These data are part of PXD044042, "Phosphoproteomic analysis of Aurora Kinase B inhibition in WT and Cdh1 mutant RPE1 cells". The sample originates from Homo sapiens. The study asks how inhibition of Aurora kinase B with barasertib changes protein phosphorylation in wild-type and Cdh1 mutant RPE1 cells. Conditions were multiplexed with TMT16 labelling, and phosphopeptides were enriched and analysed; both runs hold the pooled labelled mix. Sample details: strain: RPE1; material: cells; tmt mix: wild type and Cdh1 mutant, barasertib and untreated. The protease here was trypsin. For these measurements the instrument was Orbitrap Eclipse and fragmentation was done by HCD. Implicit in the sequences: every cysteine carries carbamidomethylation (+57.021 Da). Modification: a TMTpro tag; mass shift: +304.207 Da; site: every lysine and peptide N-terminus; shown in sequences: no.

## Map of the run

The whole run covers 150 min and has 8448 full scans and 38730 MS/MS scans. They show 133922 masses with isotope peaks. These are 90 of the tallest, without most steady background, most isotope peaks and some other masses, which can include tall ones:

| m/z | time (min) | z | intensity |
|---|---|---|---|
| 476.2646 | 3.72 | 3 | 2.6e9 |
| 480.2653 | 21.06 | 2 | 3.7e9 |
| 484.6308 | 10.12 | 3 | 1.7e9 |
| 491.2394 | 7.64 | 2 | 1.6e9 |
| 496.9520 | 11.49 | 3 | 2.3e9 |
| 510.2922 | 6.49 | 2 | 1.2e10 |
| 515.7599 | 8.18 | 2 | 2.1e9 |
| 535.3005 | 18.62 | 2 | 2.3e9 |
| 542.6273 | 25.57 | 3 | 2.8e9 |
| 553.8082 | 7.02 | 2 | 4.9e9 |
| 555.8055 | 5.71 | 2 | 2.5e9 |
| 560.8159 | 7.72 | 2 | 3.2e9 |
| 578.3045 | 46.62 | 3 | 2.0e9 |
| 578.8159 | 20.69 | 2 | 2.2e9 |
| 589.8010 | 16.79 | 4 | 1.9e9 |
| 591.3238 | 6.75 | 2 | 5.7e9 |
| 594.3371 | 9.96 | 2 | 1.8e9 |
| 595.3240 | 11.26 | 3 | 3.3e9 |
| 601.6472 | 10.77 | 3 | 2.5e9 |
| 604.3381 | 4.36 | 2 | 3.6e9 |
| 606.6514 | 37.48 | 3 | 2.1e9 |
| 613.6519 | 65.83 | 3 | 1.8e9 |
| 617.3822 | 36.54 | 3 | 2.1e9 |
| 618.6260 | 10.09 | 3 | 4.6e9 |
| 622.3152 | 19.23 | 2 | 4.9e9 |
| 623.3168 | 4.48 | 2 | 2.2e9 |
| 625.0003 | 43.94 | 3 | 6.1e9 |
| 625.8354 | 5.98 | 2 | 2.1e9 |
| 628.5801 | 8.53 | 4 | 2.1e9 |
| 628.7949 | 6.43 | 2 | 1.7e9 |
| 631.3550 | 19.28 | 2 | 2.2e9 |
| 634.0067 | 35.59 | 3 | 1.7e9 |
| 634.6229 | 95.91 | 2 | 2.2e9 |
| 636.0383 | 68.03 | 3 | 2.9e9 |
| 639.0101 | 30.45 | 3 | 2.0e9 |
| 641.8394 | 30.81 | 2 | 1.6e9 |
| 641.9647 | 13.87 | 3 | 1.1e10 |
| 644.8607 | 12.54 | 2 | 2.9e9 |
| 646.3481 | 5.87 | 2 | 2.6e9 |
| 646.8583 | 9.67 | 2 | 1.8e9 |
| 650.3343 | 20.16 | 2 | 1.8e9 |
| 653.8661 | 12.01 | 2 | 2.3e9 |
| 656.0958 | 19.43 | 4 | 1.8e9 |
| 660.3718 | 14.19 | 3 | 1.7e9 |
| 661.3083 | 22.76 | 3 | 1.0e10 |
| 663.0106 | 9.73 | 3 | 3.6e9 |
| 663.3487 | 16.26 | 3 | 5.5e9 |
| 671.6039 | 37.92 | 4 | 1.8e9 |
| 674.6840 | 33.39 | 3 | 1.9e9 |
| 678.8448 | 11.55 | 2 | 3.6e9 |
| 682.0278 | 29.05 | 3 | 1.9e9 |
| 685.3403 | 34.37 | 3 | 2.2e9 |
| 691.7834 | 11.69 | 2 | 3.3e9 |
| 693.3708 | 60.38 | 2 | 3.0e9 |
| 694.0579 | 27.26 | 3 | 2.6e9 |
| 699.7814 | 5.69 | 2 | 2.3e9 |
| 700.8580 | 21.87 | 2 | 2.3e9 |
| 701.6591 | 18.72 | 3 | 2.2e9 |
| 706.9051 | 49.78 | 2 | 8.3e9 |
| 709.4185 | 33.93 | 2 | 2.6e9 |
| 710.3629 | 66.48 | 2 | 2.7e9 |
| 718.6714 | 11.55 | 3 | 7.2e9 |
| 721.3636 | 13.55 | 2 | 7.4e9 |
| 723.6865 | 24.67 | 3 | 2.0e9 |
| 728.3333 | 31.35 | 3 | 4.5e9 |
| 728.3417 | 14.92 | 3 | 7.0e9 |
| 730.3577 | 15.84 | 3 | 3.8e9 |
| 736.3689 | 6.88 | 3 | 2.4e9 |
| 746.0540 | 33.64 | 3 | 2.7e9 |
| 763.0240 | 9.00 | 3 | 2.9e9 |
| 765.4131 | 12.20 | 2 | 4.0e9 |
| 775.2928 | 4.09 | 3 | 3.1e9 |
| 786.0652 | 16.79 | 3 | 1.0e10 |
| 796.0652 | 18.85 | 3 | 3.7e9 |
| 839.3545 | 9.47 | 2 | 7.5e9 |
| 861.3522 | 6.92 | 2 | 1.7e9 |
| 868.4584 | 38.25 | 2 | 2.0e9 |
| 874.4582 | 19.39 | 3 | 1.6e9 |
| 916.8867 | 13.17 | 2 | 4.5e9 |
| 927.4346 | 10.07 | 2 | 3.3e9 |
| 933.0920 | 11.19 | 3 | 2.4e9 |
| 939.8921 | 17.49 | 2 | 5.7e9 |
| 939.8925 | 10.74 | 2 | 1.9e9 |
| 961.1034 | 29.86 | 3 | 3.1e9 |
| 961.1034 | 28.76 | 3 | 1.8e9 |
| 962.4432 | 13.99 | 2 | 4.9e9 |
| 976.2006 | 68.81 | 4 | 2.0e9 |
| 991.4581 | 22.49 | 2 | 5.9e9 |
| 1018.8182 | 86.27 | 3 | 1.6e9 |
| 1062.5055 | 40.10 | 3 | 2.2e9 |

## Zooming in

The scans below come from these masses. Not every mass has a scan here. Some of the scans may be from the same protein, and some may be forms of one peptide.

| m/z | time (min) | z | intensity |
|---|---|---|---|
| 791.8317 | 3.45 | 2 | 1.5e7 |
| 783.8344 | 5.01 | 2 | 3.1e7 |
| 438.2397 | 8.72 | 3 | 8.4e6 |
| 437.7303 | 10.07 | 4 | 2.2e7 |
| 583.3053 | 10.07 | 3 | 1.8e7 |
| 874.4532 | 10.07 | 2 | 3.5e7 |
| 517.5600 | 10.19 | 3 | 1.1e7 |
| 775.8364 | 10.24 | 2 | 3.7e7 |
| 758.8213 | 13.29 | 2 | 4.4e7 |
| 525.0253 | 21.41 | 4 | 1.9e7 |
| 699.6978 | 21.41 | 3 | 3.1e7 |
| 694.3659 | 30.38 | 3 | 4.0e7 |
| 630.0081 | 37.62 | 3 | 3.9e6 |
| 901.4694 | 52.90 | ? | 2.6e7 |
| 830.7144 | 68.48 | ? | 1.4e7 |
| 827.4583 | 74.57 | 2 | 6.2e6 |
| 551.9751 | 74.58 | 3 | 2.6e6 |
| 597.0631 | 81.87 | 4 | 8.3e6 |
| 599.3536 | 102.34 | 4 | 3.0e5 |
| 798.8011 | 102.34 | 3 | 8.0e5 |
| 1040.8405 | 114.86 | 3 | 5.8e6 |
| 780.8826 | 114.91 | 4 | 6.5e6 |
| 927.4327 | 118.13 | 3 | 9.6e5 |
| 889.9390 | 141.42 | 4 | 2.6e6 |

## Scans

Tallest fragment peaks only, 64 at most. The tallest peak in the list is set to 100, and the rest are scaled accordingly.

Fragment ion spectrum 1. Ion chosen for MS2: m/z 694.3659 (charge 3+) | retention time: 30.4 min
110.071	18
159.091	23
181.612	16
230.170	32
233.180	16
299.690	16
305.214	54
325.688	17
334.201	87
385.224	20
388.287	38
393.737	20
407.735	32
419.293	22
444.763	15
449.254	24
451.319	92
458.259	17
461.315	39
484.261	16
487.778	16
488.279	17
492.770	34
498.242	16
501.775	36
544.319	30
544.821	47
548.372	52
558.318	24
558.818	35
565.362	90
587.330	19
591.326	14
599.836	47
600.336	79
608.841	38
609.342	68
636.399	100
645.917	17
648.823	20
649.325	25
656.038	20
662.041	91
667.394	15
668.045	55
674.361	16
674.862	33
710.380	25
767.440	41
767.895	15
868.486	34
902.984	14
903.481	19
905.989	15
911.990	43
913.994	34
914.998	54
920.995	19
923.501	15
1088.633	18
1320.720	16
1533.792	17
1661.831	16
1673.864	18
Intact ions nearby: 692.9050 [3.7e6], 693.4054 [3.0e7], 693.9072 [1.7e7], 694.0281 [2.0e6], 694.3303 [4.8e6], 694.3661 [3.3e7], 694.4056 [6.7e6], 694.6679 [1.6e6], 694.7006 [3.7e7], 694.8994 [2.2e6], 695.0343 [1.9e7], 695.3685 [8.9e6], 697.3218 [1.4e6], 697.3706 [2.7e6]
Annotation: 451.319 [y1 +K], 565.362 [y2 +N], 636.399 [y3 +A], 767.440 [y4 +M], 868.486 [y5 +T], 461.315 [b1 +R], 299.690 [b2 2+ +H], 667.394 [b3-H3PO4], 334.201 [b3-H3PO4 2+], 407.735 [b4-H3PO4 2+], 458.259 [b5-H3PO4 2+], 498.242 [b5-H2O 2+], 501.775 [b6-H3PO4 2+], 558.318 [b7-H3PO4 2+], 608.841 [b8-H3PO4 2+], 648.823 [b8-H2O 2+], 674.361 [b9-H3PO4 2+], 110.071 [immonium H], 305.214 [tag ion], 649.325 [b8-H2O 2+ iso1]
Rank 1: RHS(ph)FTSLTMANK
Probability correct: 0.99

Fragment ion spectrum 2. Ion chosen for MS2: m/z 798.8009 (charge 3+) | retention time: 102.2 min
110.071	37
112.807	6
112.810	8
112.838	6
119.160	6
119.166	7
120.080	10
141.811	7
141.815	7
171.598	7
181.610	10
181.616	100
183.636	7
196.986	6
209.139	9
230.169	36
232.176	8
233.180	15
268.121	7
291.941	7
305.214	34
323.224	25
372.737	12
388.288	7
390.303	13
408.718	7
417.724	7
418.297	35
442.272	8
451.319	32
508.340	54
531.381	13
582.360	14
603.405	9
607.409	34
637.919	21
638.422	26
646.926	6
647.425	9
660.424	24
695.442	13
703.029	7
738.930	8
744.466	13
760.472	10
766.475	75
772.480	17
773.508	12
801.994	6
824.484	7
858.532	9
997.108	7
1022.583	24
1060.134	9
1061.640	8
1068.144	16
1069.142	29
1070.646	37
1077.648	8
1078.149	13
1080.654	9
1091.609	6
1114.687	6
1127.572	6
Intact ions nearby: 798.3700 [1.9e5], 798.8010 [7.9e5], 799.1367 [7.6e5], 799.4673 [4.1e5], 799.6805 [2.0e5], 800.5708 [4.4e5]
Annotation: 451.319 [y1 +K], 582.360 [y2 +M], 695.442 [y3 +L], 824.484 [y4 +E], 1022.583 [y6 +PT], 418.297 [b1 +L], 531.381 [b2 +L], 660.424 [b3 +E], 773.508 [b4 +L], 603.405 [b5 2+ +K], 1091.609 [y7-H3PO4], 637.919 [b6-H3PO4 2+], 390.303 [a1], 305.214 [tag ion], 638.422 [b6-H3PO4 2+ iso1]
Rank 1: LLELKS(ph)PTELMK
Probability correct: 0.99

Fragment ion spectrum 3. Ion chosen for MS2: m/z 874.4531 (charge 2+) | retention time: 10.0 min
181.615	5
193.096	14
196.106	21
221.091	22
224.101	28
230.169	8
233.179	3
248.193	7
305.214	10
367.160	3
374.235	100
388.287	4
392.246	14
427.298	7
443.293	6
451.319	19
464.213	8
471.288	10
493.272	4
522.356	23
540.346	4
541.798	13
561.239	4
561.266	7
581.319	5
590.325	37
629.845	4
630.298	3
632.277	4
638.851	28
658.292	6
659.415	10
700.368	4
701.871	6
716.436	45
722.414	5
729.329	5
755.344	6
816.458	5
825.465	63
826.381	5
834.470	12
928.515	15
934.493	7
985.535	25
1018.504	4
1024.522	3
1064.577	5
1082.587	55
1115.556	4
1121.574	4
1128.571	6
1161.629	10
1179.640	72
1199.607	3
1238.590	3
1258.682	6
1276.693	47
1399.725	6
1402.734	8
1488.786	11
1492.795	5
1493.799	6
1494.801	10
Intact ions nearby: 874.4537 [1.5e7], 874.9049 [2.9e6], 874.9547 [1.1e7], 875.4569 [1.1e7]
Annotation: 451.319 [y1 +K], 522.356 [y2 +A], 659.415 [y3 +H], 716.436 [y4 +G], 928.515 [y6 +PD], 985.535 [y7 +G], 493.272 [y7 2+], 1082.587 [y8 +P], 541.798 [y8 2+], 1179.640 [y9 +P], 590.325 [y9 2+], 1276.693 [y10 +P], 638.851 [y10 2+], 1064.577 [y8-H2O], 1161.629 [y9-H2O], 581.319 [y9-H2O 2+], 1258.682 [y10-H2O], 629.845 [y10-H2O 2+], 471.288 [b2-H3PO4], 722.414 [b5-H3PO4], 934.493 [b7-H3PO4], 1128.571 [b9-H3PO4], 1199.607 [b10-H3PO4], 825.465 [prec-H3PO4 2+], 367.160 [internal PGPD], 464.213 [internal PPGPD], 561.239 [internal PGPDGH], 561.266 [internal PPPGPD], 305.214 [tag ion]
Rank 1: S(ph)PPPGPDGHAK
Probability correct: 0.99

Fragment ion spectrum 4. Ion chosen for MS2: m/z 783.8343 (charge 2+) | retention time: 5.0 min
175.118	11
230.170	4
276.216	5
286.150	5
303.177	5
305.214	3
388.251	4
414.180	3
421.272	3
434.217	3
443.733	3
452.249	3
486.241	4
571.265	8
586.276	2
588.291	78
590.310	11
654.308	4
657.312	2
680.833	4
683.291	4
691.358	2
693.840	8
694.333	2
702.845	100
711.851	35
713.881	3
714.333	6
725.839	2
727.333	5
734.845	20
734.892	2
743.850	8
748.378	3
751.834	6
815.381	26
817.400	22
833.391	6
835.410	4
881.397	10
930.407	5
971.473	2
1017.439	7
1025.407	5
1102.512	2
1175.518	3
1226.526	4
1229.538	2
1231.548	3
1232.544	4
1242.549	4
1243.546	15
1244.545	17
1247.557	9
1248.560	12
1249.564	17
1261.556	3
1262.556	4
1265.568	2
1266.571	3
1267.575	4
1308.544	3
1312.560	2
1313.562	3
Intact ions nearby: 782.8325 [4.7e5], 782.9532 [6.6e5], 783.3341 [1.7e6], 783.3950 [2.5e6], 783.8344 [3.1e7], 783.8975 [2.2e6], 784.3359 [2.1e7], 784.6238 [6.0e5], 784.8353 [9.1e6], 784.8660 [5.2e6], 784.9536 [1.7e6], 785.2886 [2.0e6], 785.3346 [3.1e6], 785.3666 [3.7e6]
Annotation: 175.118 [y1 +R], 303.177 [y2 +Q], 434.217 [y3 +M], 588.291 [y5 +PG], 452.249 [b1 +M(ox)], 654.308 [b3 +SD], 286.150 [y2-NH3], 571.265 [y5-NH3], 657.312 [y6-H3PO4], 714.333 [y7-H3PO4], 815.381 [y8-H3PO4], 930.407 [y9-H3PO4], 1017.439 [y10-H3PO4], 590.310 [b3-CH4SO], 691.358 [b4-CH4SO], 748.378 [b5-CH4SO], 881.397 [b6-H3PO4], 734.845 [prec-H3PO4 2+], 751.834 [prec-CH4SO 2+], 414.180 [internal PGMQ], 305.214 [tag ion]
Rank 1: M(ox)SDTGS(ph)PGMQR
Probability correct: 0.98

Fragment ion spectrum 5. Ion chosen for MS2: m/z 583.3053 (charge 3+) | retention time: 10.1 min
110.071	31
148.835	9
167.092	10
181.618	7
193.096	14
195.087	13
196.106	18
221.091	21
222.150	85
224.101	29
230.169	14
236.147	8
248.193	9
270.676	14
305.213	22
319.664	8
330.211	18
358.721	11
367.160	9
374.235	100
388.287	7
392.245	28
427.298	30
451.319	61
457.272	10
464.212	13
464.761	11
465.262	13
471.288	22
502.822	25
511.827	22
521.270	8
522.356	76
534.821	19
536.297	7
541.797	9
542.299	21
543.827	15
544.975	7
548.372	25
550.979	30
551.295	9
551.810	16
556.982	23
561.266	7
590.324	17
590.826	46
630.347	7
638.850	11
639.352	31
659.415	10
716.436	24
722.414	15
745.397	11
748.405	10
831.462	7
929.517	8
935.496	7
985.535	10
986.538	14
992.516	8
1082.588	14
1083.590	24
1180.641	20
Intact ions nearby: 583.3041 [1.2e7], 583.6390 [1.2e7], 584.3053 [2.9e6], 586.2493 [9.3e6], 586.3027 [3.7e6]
The same neutral mass as scan 3, in a different charge state and at about the same time. Shared peaks include that scan's y2, y3, y4, y7, y8, y8 2+, y9 2+ and y10 2+.
Annotation: 451.319 [y1 +K], 522.356 [y2 +A], 659.415 [y3 +H], 330.211 [y3 2+], 716.436 [y4 +G], 358.721 [y4 2+], 831.462 [y5 +D], 464.761 [y6 2+ +P], 985.535 [y7 +G], 1082.588 [y8 +P], 541.797 [y8 2+], 590.324 [y9 2+ +P], 638.850 [y10 2+ +P], 471.288 [b2-H3PO4], 722.414 [b5-H3PO4], 367.160 [internal PGPD], 464.212 [internal PPGPD], 561.266 [internal PPPGPD], 110.071 [immonium H], 305.213 [tag ion]
Rank 1: S(ph)PPPGPDGHAK
Probability correct: 0.99

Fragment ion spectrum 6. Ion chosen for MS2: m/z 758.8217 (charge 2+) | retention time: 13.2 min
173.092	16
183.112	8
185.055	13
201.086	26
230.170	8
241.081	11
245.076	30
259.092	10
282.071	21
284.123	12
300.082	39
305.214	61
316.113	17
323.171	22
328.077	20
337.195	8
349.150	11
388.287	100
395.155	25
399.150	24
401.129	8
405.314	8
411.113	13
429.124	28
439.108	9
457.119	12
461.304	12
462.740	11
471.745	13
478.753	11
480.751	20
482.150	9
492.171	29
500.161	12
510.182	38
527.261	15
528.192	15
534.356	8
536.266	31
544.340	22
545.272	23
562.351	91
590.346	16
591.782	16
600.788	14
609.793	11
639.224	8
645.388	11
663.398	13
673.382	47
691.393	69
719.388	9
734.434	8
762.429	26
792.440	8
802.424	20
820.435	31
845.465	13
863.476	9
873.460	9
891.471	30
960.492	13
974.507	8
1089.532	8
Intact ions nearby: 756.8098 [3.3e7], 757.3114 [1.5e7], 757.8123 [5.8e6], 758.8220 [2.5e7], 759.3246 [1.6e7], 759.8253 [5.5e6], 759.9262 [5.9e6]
Annotation: none made
Rank 1: no confident match

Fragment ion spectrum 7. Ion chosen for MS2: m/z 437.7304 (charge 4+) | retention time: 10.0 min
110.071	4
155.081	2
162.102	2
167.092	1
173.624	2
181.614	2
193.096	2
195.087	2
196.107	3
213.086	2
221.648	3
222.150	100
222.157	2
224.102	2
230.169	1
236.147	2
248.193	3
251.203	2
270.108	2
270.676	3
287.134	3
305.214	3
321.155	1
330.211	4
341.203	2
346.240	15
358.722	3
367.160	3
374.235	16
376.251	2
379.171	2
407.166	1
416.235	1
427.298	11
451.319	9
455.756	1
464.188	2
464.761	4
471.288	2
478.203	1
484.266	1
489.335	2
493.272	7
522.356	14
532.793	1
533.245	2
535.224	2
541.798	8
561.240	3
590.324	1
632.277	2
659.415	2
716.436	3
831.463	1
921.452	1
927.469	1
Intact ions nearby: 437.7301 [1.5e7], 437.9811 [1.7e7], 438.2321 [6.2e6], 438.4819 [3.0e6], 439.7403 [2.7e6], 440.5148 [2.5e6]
The same neutral mass as scan 3, in a different charge state and at about the same time. Recurring here: that scan's y1, y2, y3, y4, y7 2+, y8 2+ and y9 2+.
Annotation: 451.319 [y1 +K], 522.356 [y2 +A], 659.415 [y3 +H], 330.211 [y3 2+], 716.436 [y4 +G], 358.722 [y4 2+], 831.463 [y5 +D], 416.235 [y5 2+], 464.761 [y6 2+ +P], 493.272 [y7 2+ +G], 541.798 [y8 2+ +P], 590.324 [y9 2+ +P], 455.756 [y6-H2O 2+], 484.266 [y7-H2O 2+], 532.793 [y8-H2O 2+], 471.288 [b2-H3PO4], 270.108 [internal GPD], 367.160 [internal PGPD], 407.166 [internal PDGH], 478.203 [internal PDGHA], 561.240 [internal PGPDGH], 110.071 [immonium H], 305.214 [tag ion]
Rank 1: S(ph)PPPGPDGHAK
Probability correct: 0.99

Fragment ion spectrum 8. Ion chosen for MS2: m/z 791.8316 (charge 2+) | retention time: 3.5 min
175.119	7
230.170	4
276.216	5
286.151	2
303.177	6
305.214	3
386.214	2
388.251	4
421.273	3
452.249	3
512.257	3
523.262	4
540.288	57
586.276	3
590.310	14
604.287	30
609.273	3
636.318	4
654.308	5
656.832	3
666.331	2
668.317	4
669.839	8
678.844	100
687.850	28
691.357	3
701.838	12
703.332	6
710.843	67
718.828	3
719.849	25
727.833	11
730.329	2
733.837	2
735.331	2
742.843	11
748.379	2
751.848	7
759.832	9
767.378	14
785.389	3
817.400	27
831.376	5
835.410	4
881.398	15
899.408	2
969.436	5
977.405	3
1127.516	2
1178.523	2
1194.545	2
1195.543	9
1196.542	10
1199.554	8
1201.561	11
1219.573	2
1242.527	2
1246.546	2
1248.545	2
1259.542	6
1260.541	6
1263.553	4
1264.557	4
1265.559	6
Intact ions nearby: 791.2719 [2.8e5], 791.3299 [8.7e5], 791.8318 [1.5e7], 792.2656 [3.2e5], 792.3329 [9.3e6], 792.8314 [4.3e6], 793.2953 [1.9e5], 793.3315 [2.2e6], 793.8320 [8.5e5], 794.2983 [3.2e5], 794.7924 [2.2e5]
Compared with scan 4, this peptide measures about 15.99 Da heavier. The peaks in common include scan 4's b1, b3, y1 and y2. Shifted by that mass: scan 4's y5 to 604.287.
Annotation: 175.119 [y1 +R], 303.177 [y2 +Q], 604.287 [y5 +PGM(ox)], 452.249 [b1 +M(ox)], 654.308 [b3 +SD], 286.151 [y2-NH3], 386.214 [y3-CH4SO], 540.288 [y5-CH4SO], 730.329 [y7-H3PO4], 831.376 [y8-H3PO4], 590.310 [b3-CH4SO], 691.357 [b4-CH4SO], 748.379 [b5-CH4SO], 881.398 [b6-H3PO4], 742.843 [prec-H3PO4 2+], 759.832 [prec-CH4SO 2+], 305.214 [tag ion]
Rank 1: M(ox)SDTGS(ph)PGM(ox)QR
Probability correct: 0.85

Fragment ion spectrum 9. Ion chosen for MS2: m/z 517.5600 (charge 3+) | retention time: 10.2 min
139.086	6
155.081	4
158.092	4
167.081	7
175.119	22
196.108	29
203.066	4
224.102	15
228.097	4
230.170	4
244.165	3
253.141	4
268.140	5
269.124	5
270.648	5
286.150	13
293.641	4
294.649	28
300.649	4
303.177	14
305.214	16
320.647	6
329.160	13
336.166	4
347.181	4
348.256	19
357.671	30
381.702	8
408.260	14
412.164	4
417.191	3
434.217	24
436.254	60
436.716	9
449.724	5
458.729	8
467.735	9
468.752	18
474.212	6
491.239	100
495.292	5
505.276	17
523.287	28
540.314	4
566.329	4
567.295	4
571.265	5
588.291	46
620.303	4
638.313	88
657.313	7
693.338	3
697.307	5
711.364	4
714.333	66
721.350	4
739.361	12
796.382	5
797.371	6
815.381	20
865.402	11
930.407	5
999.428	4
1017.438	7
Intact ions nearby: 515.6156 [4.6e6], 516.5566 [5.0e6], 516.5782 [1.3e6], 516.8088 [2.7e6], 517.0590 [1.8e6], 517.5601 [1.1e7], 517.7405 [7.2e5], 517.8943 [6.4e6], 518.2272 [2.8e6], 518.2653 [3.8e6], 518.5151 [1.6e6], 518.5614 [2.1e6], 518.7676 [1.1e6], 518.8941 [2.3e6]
Against scan 4, the neutral mass is about 16.00 Da lighter. The peaks in common include scan 4's y1, y2, y3 and y5. Moved by the same mass: scan 4's b1 to 436.254, b3 to 638.313.
Annotation: 175.119 [y1 +R], 303.177 [y2 +Q], 434.217 [y3 +M], 491.239 [y4 +G], 588.291 [y5 +P], 294.649 [y5 2+], 436.254 [b1 +M], 523.287 [b2 +S], 638.313 [b3 +D], 739.361 [b4 +T], 796.382 [b5 +G], 158.092 [y1-NH3], 286.150 [y2-NH3], 417.191 [y3-NH3], 474.212 [y4-NH3], 571.265 [y5-NH3], 657.313 [y6-H3PO4], 329.160 [y6-H3PO4 2+], 714.333 [y7-H3PO4], 357.671 [y7-H3PO4 2+], 815.381 [y8-H3PO4], 930.407 [y9-H3PO4], 1017.438 [y10-H3PO4], 505.276 [b2-H2O], 620.303 [b3-H2O], 721.350 [b4-H2O], 865.402 [b6-H3PO4], 408.260 [a1], 495.292 [a2], 711.364 [a4], 155.081 [internal PG], 203.066 [internal SD], 305.214 [tag ion]
Rank 1: MSDTGS(ph)PGMQR
Probability correct: 0.99

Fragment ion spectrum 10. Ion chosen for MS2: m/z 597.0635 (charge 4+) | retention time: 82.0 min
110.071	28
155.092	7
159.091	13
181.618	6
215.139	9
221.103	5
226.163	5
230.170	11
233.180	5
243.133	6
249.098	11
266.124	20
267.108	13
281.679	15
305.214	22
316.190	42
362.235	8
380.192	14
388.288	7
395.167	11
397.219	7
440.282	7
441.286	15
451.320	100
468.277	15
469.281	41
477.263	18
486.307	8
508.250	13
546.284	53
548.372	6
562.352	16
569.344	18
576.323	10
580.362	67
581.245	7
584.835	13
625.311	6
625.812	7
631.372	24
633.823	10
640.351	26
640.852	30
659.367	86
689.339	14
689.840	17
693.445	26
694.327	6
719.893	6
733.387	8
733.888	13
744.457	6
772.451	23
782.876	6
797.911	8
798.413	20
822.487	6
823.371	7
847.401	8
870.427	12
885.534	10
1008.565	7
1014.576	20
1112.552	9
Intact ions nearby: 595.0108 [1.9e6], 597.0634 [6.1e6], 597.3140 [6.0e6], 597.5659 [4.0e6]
Annotation: 451.320 [y1 +K], 226.163 [y1 2+], 580.362 [y2 +E], 693.445 [y3 +L], 822.487 [y4 +E], 1008.565 [y5 +W], 362.235 [b1 +G], 477.263 [b2 +D], 870.427 [b5 +S(ph)LI], 1112.552 [b7 +LE], 625.311 [b8 2+ +H], 689.339 [b9 2+ +Q], 562.352 [y2-H2O], 281.679 [y2-H2O 2+], 546.284 [b3-H3PO4], 659.367 [b4-H3PO4], 772.451 [b5-H3PO4], 885.534 [b6-H3PO4], 1014.576 [b7-H3PO4], 576.323 [b8-H3PO4 2+], 640.351 [b9-H3PO4 2+], 733.387 [b10-H3PO4 2+], 797.911 [b11-H3PO4 2+], 215.139 [internal LE-CO], 243.133 [internal LE], 249.098 [internal EH-H2O], 266.124 [internal HQ], 267.108 [internal EH], 380.192 [internal LEH], 395.167 [internal EHQ], 508.250 [internal LEHQ], 581.245 [internal EHQW], 110.071 [immonium H], 159.091 [immonium W], 305.214 [tag ion], 625.812 [b8 2+ iso1], 640.852 [b9-H3PO4 2+ iso1], 689.840 [b9 2+ iso1], 733.888 [b10-H3PO4 2+ iso1]
Rank 1: GDS(ph)LILEHQWELEK
Probability correct: 0.99

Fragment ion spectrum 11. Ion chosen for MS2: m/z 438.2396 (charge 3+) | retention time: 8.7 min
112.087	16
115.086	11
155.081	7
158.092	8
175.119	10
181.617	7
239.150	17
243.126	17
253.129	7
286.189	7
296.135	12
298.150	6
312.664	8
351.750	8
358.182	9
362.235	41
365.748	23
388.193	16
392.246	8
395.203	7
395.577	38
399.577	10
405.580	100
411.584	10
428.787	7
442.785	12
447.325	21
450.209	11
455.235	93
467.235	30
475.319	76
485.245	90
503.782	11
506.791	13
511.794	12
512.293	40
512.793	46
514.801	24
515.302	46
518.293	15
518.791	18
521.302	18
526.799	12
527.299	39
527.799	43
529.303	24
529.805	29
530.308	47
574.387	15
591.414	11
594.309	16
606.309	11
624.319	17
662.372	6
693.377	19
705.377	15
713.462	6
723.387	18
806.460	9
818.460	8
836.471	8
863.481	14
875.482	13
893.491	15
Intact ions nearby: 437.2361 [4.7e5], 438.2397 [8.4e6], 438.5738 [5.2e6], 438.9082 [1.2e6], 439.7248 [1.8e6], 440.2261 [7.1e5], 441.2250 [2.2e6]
Annotation: 175.119 [y1 +R], 362.235 [b1 +G], 475.319 [b2 +L], 574.387 [b3 +V], 365.748 [b4 2+ +R], 442.785 [b6 2+ +PG], 158.092 [y1-NH3], 388.193 [y4-H3PO4], 485.245 [y5-H3PO4], 243.126 [y5-H3PO4 2+], 467.235 [y8-H2O 2+], 713.462 [b4-NH3], 447.325 [a2], 405.580 [prec-H3PO4 3+], 112.087 [immonium R-NH3]
Rank 1: GLVRPGSS(ph)R
Probability correct: 0.70
Close rivals: GLVRPGS(ph)SR (confidence 0.20)

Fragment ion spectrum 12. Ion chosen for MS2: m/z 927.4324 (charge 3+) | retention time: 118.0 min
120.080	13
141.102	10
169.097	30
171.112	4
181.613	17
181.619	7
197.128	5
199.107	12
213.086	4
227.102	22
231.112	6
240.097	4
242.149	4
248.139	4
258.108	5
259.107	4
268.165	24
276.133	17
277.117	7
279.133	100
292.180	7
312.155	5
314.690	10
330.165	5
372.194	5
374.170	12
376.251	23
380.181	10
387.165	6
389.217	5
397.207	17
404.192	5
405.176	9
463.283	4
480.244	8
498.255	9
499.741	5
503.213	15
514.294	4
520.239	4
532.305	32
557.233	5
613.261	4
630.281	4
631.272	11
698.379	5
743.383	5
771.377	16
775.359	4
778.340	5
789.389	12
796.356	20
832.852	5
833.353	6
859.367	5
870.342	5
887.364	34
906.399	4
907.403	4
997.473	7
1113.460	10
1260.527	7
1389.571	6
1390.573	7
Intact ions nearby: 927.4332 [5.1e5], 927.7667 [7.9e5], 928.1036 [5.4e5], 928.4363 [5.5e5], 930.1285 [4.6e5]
Annotation: 279.133 [y2 +PY], 380.181 [y3 +T], 376.251 [b1 +A], 463.283 [b2 +S], 630.281 [b3 +S(ph)], 887.364 [b5 +PC], 1113.460 [b7 +PE], 1260.527 [b8 +F], 1389.571 [b9 +E], 532.305 [b3-H3PO4], 789.389 [b5-H3PO4], 859.367 [a5], 268.165 [internal VPA], 312.155 [internal VET-H2O], 330.165 [internal VET], 374.170 [internal PEF], 387.165 [internal FEQ-H2O], 389.217 [internal FQI], 397.207 [internal PAVE], 404.192 [internal QFQ], 405.176 [internal FEQ], 498.255 [internal PAVET], 503.213 [internal PEFE], 631.272 [internal PEFEQ], 778.340 [internal PEFEQF], 120.080 [immonium F], 1390.573 [b9 iso1]
Rank 1: ASS(ph)PCPEFEQFQIVPAVETPY
Probability correct: 0.90

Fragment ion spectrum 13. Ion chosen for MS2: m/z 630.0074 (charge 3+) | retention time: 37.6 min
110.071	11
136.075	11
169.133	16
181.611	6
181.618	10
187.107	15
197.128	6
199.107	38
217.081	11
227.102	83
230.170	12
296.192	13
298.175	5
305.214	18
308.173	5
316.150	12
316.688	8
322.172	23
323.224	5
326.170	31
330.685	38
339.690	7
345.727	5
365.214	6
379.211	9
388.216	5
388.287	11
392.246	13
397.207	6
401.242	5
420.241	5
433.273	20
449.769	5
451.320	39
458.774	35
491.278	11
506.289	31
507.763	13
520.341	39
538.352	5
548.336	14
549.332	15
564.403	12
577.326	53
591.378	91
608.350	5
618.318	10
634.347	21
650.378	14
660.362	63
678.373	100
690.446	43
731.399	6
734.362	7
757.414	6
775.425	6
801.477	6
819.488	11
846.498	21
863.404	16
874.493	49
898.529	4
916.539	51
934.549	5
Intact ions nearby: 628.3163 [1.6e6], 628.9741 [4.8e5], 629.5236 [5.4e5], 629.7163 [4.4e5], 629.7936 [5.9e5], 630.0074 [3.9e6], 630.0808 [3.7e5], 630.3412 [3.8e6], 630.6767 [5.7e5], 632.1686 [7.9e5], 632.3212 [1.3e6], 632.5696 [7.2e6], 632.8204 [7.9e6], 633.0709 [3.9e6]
Annotation: 451.320 [y1 +K], 618.318 [y2 +S(ph)], 507.763 [y6 2+], 392.246 [b1 +S], 506.289 [b2 +N], 577.326 [b3 +A], 678.373 [b4 +T], 775.425 [b5 +P], 874.493 [b6 +V], 520.341 [y2-H3PO4], 591.378 [y3-H3PO4], 296.192 [y3-H3PO4 2+], 690.446 [y4-H3PO4], 345.727 [y4-H3PO4 2+], 819.488 [y5-H3PO4], 916.539 [y6-H3PO4], 458.774 [y6-H3PO4 2+], 660.362 [b4-H2O], 757.414 [b5-H2O], 549.332 [a3], 650.378 [a4], 846.498 [a6], 169.133 [internal PV-CO], 197.128 [internal PV], 199.107 [internal TP], 227.102 [internal PE], 298.175 [internal TPV], 326.170 [internal VPE], 397.207 [internal PEVA], 305.214 [tag ion]
Rank 1: SNATPVPEVAS(ph)K
Probability correct: 0.99

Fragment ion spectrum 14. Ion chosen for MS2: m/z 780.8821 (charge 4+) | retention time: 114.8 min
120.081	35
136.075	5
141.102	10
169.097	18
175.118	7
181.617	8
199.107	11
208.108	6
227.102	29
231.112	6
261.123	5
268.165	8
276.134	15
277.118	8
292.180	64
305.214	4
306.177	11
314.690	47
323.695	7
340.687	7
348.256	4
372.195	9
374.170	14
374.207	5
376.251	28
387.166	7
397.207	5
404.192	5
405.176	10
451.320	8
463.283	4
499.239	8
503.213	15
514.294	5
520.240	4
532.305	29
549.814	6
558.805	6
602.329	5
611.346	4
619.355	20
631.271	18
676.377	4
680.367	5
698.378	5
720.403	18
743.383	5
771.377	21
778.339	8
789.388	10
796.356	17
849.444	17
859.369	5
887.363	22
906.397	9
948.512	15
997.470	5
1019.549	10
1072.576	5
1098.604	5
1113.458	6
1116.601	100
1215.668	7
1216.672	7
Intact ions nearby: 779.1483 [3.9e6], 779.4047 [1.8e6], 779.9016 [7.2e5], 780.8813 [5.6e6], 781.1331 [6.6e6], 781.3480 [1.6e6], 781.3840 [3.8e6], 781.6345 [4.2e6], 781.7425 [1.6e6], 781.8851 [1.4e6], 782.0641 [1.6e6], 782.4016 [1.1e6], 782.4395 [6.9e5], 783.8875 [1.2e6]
Compared with scan 12, this peptide measures about 340.22 Da heavier. Recurring here: that scan's b1, b2, b5 and b7. Shifted by that mass: that scan's y2 to 619.355 (y5 here), y3 to 720.403 (y6 here).
Annotation: 175.118 [y1 +R], 619.355 [y5], 720.403 [y6 +T], 849.444 [y7 +E], 948.512 [y8 +V], 1019.549 [y9 +A], 1116.601 [y10 +P], 558.805 [y10 2+], 1215.668 [y11 +V], 376.251 [b1 +A], 463.283 [b2 +S], 887.363 [b5 +S(ph)PC], 1113.458 [b7 +PE], 602.329 [y5-NH3], 532.305 [b3-H3PO4], 789.388 [b5-H3PO4], 348.256 [a1], 859.369 [a5], 141.102 [internal PA-CO], 169.097 [internal PA], 199.107 [internal TP], 227.102 [internal PE], 261.123 [internal PY], 268.165 [internal VPA], 276.134 [internal QF], 277.118 [internal EF], 374.170 [internal PEF], 374.207 [internal PYL], 387.166 [internal FEQ-H2O], 397.207 [internal PAVE], 404.192 [internal QFQ], 405.176 [internal FEQ], 503.213 [internal PEFE], 631.271 [internal PEFEQ], 778.339 [internal PEFEQF], 120.081 [immonium F], 136.075 [immonium Y], 305.214 [tag ion], 1216.672 [y11 iso1]
Rank 1: ASS(ph)PCPEFEQFQIVPAVETPYLAR
Probability correct: 0.98

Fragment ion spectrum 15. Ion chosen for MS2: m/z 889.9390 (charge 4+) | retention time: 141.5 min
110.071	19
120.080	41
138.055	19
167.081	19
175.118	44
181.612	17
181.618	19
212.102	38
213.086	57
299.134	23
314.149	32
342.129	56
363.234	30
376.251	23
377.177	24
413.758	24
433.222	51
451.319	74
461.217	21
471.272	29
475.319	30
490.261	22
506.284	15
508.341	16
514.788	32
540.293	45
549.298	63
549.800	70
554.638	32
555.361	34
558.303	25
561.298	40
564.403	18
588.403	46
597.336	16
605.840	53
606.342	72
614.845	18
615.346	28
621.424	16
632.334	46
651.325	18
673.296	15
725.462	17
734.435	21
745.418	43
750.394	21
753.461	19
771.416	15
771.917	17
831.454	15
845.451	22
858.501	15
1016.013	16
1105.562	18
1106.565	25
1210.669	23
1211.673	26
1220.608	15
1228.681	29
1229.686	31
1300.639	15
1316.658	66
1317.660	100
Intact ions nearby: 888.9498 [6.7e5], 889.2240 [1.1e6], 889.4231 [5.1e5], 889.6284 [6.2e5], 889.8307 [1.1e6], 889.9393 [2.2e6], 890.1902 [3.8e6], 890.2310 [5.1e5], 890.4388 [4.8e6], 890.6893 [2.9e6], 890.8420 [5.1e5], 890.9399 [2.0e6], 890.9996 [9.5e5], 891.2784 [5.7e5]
Annotation: 175.118 [y1 +R], 377.177 [y3 +SD], 490.261 [y4 +L], 561.298 [y5 +A], 632.334 [y6 +A], 745.418 [y7 +L], 858.501 [y8 +L], 1105.562 [y10 +SC], 1316.658 [y12 +PN], 376.251 [b1 +A], 475.319 [b2 +V], 588.403 [b3 +L], 725.462 [b4 +H], 363.234 [b4 2+], 413.758 [b5 2+ +T], 471.272 [b6 2+ +D], 514.788 [b7 2+ +S], 558.303 [b8 2+ +S], 1228.681 [b9 +L], 614.845 [b9 2+], 549.298 [b8-H2O 2+], 1210.669 [b9-H2O], 605.840 [b9-H2O 2+], 771.416 [b12-H3PO4 2+], 212.102 [internal PN], 213.086 [internal PD], 299.134 [internal PNS], 342.129 [internal PDE], 110.071 [immonium H], 120.080 [immonium F], 549.800 [b8-H2O 2+ iso1], 606.342 [b9-H2O 2+ iso1], 771.917 [b12-H3PO4 2+ iso1], 1211.673 [b9-H2O iso1], 1229.686 [b9 iso1], 1317.660 [y12 iso1]
Rank 1: AVLHTDSSLPFS(ph)FPDELPNSCLLAALSDR
Probability correct: 0.90
Close rivals: AVLHTDSS(ph)LPFSFPDELPNSCLLAALSDR (confidence 0.10)

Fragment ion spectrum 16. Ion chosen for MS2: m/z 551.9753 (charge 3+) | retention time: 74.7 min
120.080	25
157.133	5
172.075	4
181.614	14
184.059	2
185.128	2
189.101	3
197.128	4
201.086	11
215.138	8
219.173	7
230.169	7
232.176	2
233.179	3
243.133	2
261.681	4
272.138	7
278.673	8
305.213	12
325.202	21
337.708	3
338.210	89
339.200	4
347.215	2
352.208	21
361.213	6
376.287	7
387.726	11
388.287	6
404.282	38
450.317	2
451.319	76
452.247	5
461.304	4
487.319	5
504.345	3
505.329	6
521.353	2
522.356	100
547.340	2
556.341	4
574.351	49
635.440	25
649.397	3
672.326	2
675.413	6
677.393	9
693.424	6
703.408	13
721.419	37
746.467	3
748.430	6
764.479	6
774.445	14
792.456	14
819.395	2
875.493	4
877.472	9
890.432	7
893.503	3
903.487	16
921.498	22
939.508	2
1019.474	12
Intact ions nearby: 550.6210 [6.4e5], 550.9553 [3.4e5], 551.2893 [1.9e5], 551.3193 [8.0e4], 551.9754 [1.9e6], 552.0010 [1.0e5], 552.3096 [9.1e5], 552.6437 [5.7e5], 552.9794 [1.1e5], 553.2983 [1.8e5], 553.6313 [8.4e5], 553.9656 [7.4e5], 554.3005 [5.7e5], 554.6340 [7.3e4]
Annotation: 451.319 [y1 +K], 522.356 [y2 +A], 261.681 [y2 2+], 635.440 [y3 +L], 764.479 [y4 +E], 404.282 [b1 +V], 505.329 [b2 +T], 672.326 [b3 +S(ph)], 819.395 [b4 +F], 890.432 [b5 +A], 1019.474 [b6 +E], 504.345 [y2-H2O], 746.467 [y4-H2O], 487.319 [b2-H2O], 574.351 [b3-H3PO4], 721.419 [b4-H3PO4], 792.456 [b5-H3PO4], 921.498 [b6-H3PO4], 376.287 [a1], 157.133 [internal LA-CO], 185.128 [internal LA], 201.086 [internal AE], 215.138 [internal EL-CO], 243.133 [internal EL], 120.080 [immonium F], 305.213 [tag ion]
Rank 1: VTS(ph)FAELAK
Probability correct: 0.95

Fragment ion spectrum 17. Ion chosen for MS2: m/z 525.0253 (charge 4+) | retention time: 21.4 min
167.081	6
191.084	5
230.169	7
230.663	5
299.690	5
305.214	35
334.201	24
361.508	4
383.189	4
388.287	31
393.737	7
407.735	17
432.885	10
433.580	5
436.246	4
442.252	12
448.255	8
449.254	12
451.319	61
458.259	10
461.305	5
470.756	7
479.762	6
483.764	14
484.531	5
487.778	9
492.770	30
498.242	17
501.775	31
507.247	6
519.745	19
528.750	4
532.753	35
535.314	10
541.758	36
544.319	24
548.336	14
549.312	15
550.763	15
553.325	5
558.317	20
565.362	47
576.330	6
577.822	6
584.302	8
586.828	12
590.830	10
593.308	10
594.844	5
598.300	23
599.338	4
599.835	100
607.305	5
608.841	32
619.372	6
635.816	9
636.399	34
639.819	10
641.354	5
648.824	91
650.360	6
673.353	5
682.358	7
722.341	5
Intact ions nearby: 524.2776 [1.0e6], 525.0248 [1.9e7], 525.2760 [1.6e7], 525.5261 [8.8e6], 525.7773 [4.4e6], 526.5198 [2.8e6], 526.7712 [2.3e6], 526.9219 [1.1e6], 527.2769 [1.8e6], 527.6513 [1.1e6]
Relative to scan 1, this peptide measures about 16.00 Da heavier. Shared peaks include that scan's b2 2+, y1, y2 and y3.
Annotation: 451.319 [y1 +K], 565.362 [y2 +N], 636.399 [y3 +A], 299.690 [b2 2+ +RH], 383.189 [b3 2+ +S(ph)], 507.247 [b5 2+ +FT], 550.763 [b6 2+ +S], 607.305 [b7 2+ +L], 548.336 [y2-NH3], 619.372 [y3-NH3], 334.201 [b3-H3PO4 2+], 407.735 [b4-H3PO4 2+], 458.259 [b5-H3PO4 2+], 498.242 [b5-H2O 2+], 501.775 [b6-H3PO4 2+], 541.758 [b6-H2O 2+], 558.317 [b7-H3PO4 2+], 598.300 [b7-H2O 2+], 608.841 [b8-H3PO4 2+], 648.824 [b8-H2O 2+], 682.358 [b9-H3PO4 2+], 722.341 [b9-H2O 2+], 305.214 [tag ion]
Rank 1: RHS(ph)FTSLTM(ox)ANK
Probability correct: 0.99

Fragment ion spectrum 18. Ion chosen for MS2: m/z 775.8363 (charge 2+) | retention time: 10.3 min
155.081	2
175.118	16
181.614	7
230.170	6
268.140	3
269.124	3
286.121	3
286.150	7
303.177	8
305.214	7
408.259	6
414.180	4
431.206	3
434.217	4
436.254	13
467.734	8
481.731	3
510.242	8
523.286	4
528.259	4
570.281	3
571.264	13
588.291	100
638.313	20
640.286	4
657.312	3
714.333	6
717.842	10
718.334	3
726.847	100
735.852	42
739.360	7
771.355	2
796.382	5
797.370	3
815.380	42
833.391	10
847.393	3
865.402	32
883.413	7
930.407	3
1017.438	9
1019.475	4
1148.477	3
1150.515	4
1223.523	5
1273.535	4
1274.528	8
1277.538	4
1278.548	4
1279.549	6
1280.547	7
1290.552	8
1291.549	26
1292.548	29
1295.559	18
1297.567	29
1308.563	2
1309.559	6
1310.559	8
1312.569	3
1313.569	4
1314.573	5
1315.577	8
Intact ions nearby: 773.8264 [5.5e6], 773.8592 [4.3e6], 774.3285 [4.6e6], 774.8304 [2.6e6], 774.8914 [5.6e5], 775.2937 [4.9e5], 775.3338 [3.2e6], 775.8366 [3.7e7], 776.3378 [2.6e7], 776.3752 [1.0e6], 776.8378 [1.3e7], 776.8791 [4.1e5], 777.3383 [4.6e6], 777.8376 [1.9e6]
The same neutral mass as scan 9, at another charge and at about the same time. Recurring here: that scan's b2, b3, b4, b5, y1, y2, y3 and y5.
Annotation: 175.118 [y1 +R], 303.177 [y2 +Q], 434.217 [y3 +M], 588.291 [y5 +PG], 436.254 [b1 +M], 523.286 [b2 +S], 638.313 [b3 +D], 739.360 [b4 +T], 796.382 [b5 +G], 286.150 [y2-NH3], 571.264 [y5-NH3], 657.312 [y6-H3PO4], 714.333 [y7-H3PO4], 815.380 [y8-H3PO4], 930.407 [y9-H3PO4], 1017.438 [y10-H3PO4], 865.402 [b6-H3PO4], 1019.475 [b8-H3PO4], 1150.515 [b9-H3PO4], 408.259 [a1], 726.847 [prec-H3PO4 2+], 155.081 [internal PG], 286.121 [internal PGM], 414.180 [internal PGMQ], 305.214 [tag ion]
Rank 1: MSDTGS(ph)PGMQR
Probability correct: 0.99

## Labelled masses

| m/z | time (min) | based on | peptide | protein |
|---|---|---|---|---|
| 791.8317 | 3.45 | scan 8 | M(ox)SDTGS(ph)PGM(ox)QR | KIF1B |
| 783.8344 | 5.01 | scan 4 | M(ox)SDTGS(ph)PGMQR | KIF1B |
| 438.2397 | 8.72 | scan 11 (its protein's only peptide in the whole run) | GLVRPGSS(ph)R (site uncertain) | YLPM1 (rests on one peptide) |
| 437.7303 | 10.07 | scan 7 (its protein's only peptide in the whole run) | S(ph)PPPGPDGHAK | WDR4 (rests on one peptide) |
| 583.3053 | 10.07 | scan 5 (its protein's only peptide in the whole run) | S(ph)PPPGPDGHAK | WDR4 (rests on one peptide) |
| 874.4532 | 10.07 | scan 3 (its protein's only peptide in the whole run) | S(ph)PPPGPDGHAK | WDR4 (rests on one peptide) |
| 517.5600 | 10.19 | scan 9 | MSDTGS(ph)PGMQR | KIF1B |
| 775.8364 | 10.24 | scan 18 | MSDTGS(ph)PGMQR | KIF1B |
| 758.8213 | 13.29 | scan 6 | unknown | - |
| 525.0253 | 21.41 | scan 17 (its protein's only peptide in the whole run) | RHS(ph)FTSLTM(ox)ANK | SH3RF1 (rests on one peptide) |
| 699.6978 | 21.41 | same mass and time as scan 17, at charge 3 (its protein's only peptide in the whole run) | RHS(ph)FTSLTM(ox)ANK | SH3RF1 (rests on one peptide) |
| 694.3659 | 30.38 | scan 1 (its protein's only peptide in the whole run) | RHS(ph)FTSLTMANK | SH3RF1 (rests on one peptide) |
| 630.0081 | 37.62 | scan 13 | SNATPVPEVAS(ph)K | PPP1R9A (or a close relative) |
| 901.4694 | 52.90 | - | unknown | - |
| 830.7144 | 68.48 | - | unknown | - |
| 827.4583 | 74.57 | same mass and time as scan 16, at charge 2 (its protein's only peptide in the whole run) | VTS(ph)FAELAK | RUSC2 (rests on one peptide) |
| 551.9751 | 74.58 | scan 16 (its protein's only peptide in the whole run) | VTS(ph)FAELAK | RUSC2 (rests on one peptide) |
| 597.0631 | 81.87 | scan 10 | GDS(ph)LILEHQWELEK | KIF1B |
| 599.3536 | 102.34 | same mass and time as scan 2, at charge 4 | LLELKS(ph)PTELMK | CEP350 |
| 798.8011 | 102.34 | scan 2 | LLELKS(ph)PTELMK | CEP350 |
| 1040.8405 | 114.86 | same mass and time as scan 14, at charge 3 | ASS(ph)PCPEFEQFQIVPAVETPYLAR | KIF1B |
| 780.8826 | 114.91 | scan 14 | ASS(ph)PCPEFEQFQIVPAVETPYLAR | KIF1B |
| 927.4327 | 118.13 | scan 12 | ASS(ph)PCPEFEQFQIVPAVETPY | KIF1B |
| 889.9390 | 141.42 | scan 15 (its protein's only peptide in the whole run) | AVLHTDSSLPFS(ph)FPDELPNSCLLAALSDR (site uncertain) | MTMR14 (rests on one peptide) |

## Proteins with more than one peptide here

- Scans 4, 8, 9, 10, 12, 14 and 18: 4 peptides of Kinesin-like protein KIF1B (KIF1B, O60333). These scans cover residues 1449-1459, 1485-1498 and 1657-1680 of its 1816 residues.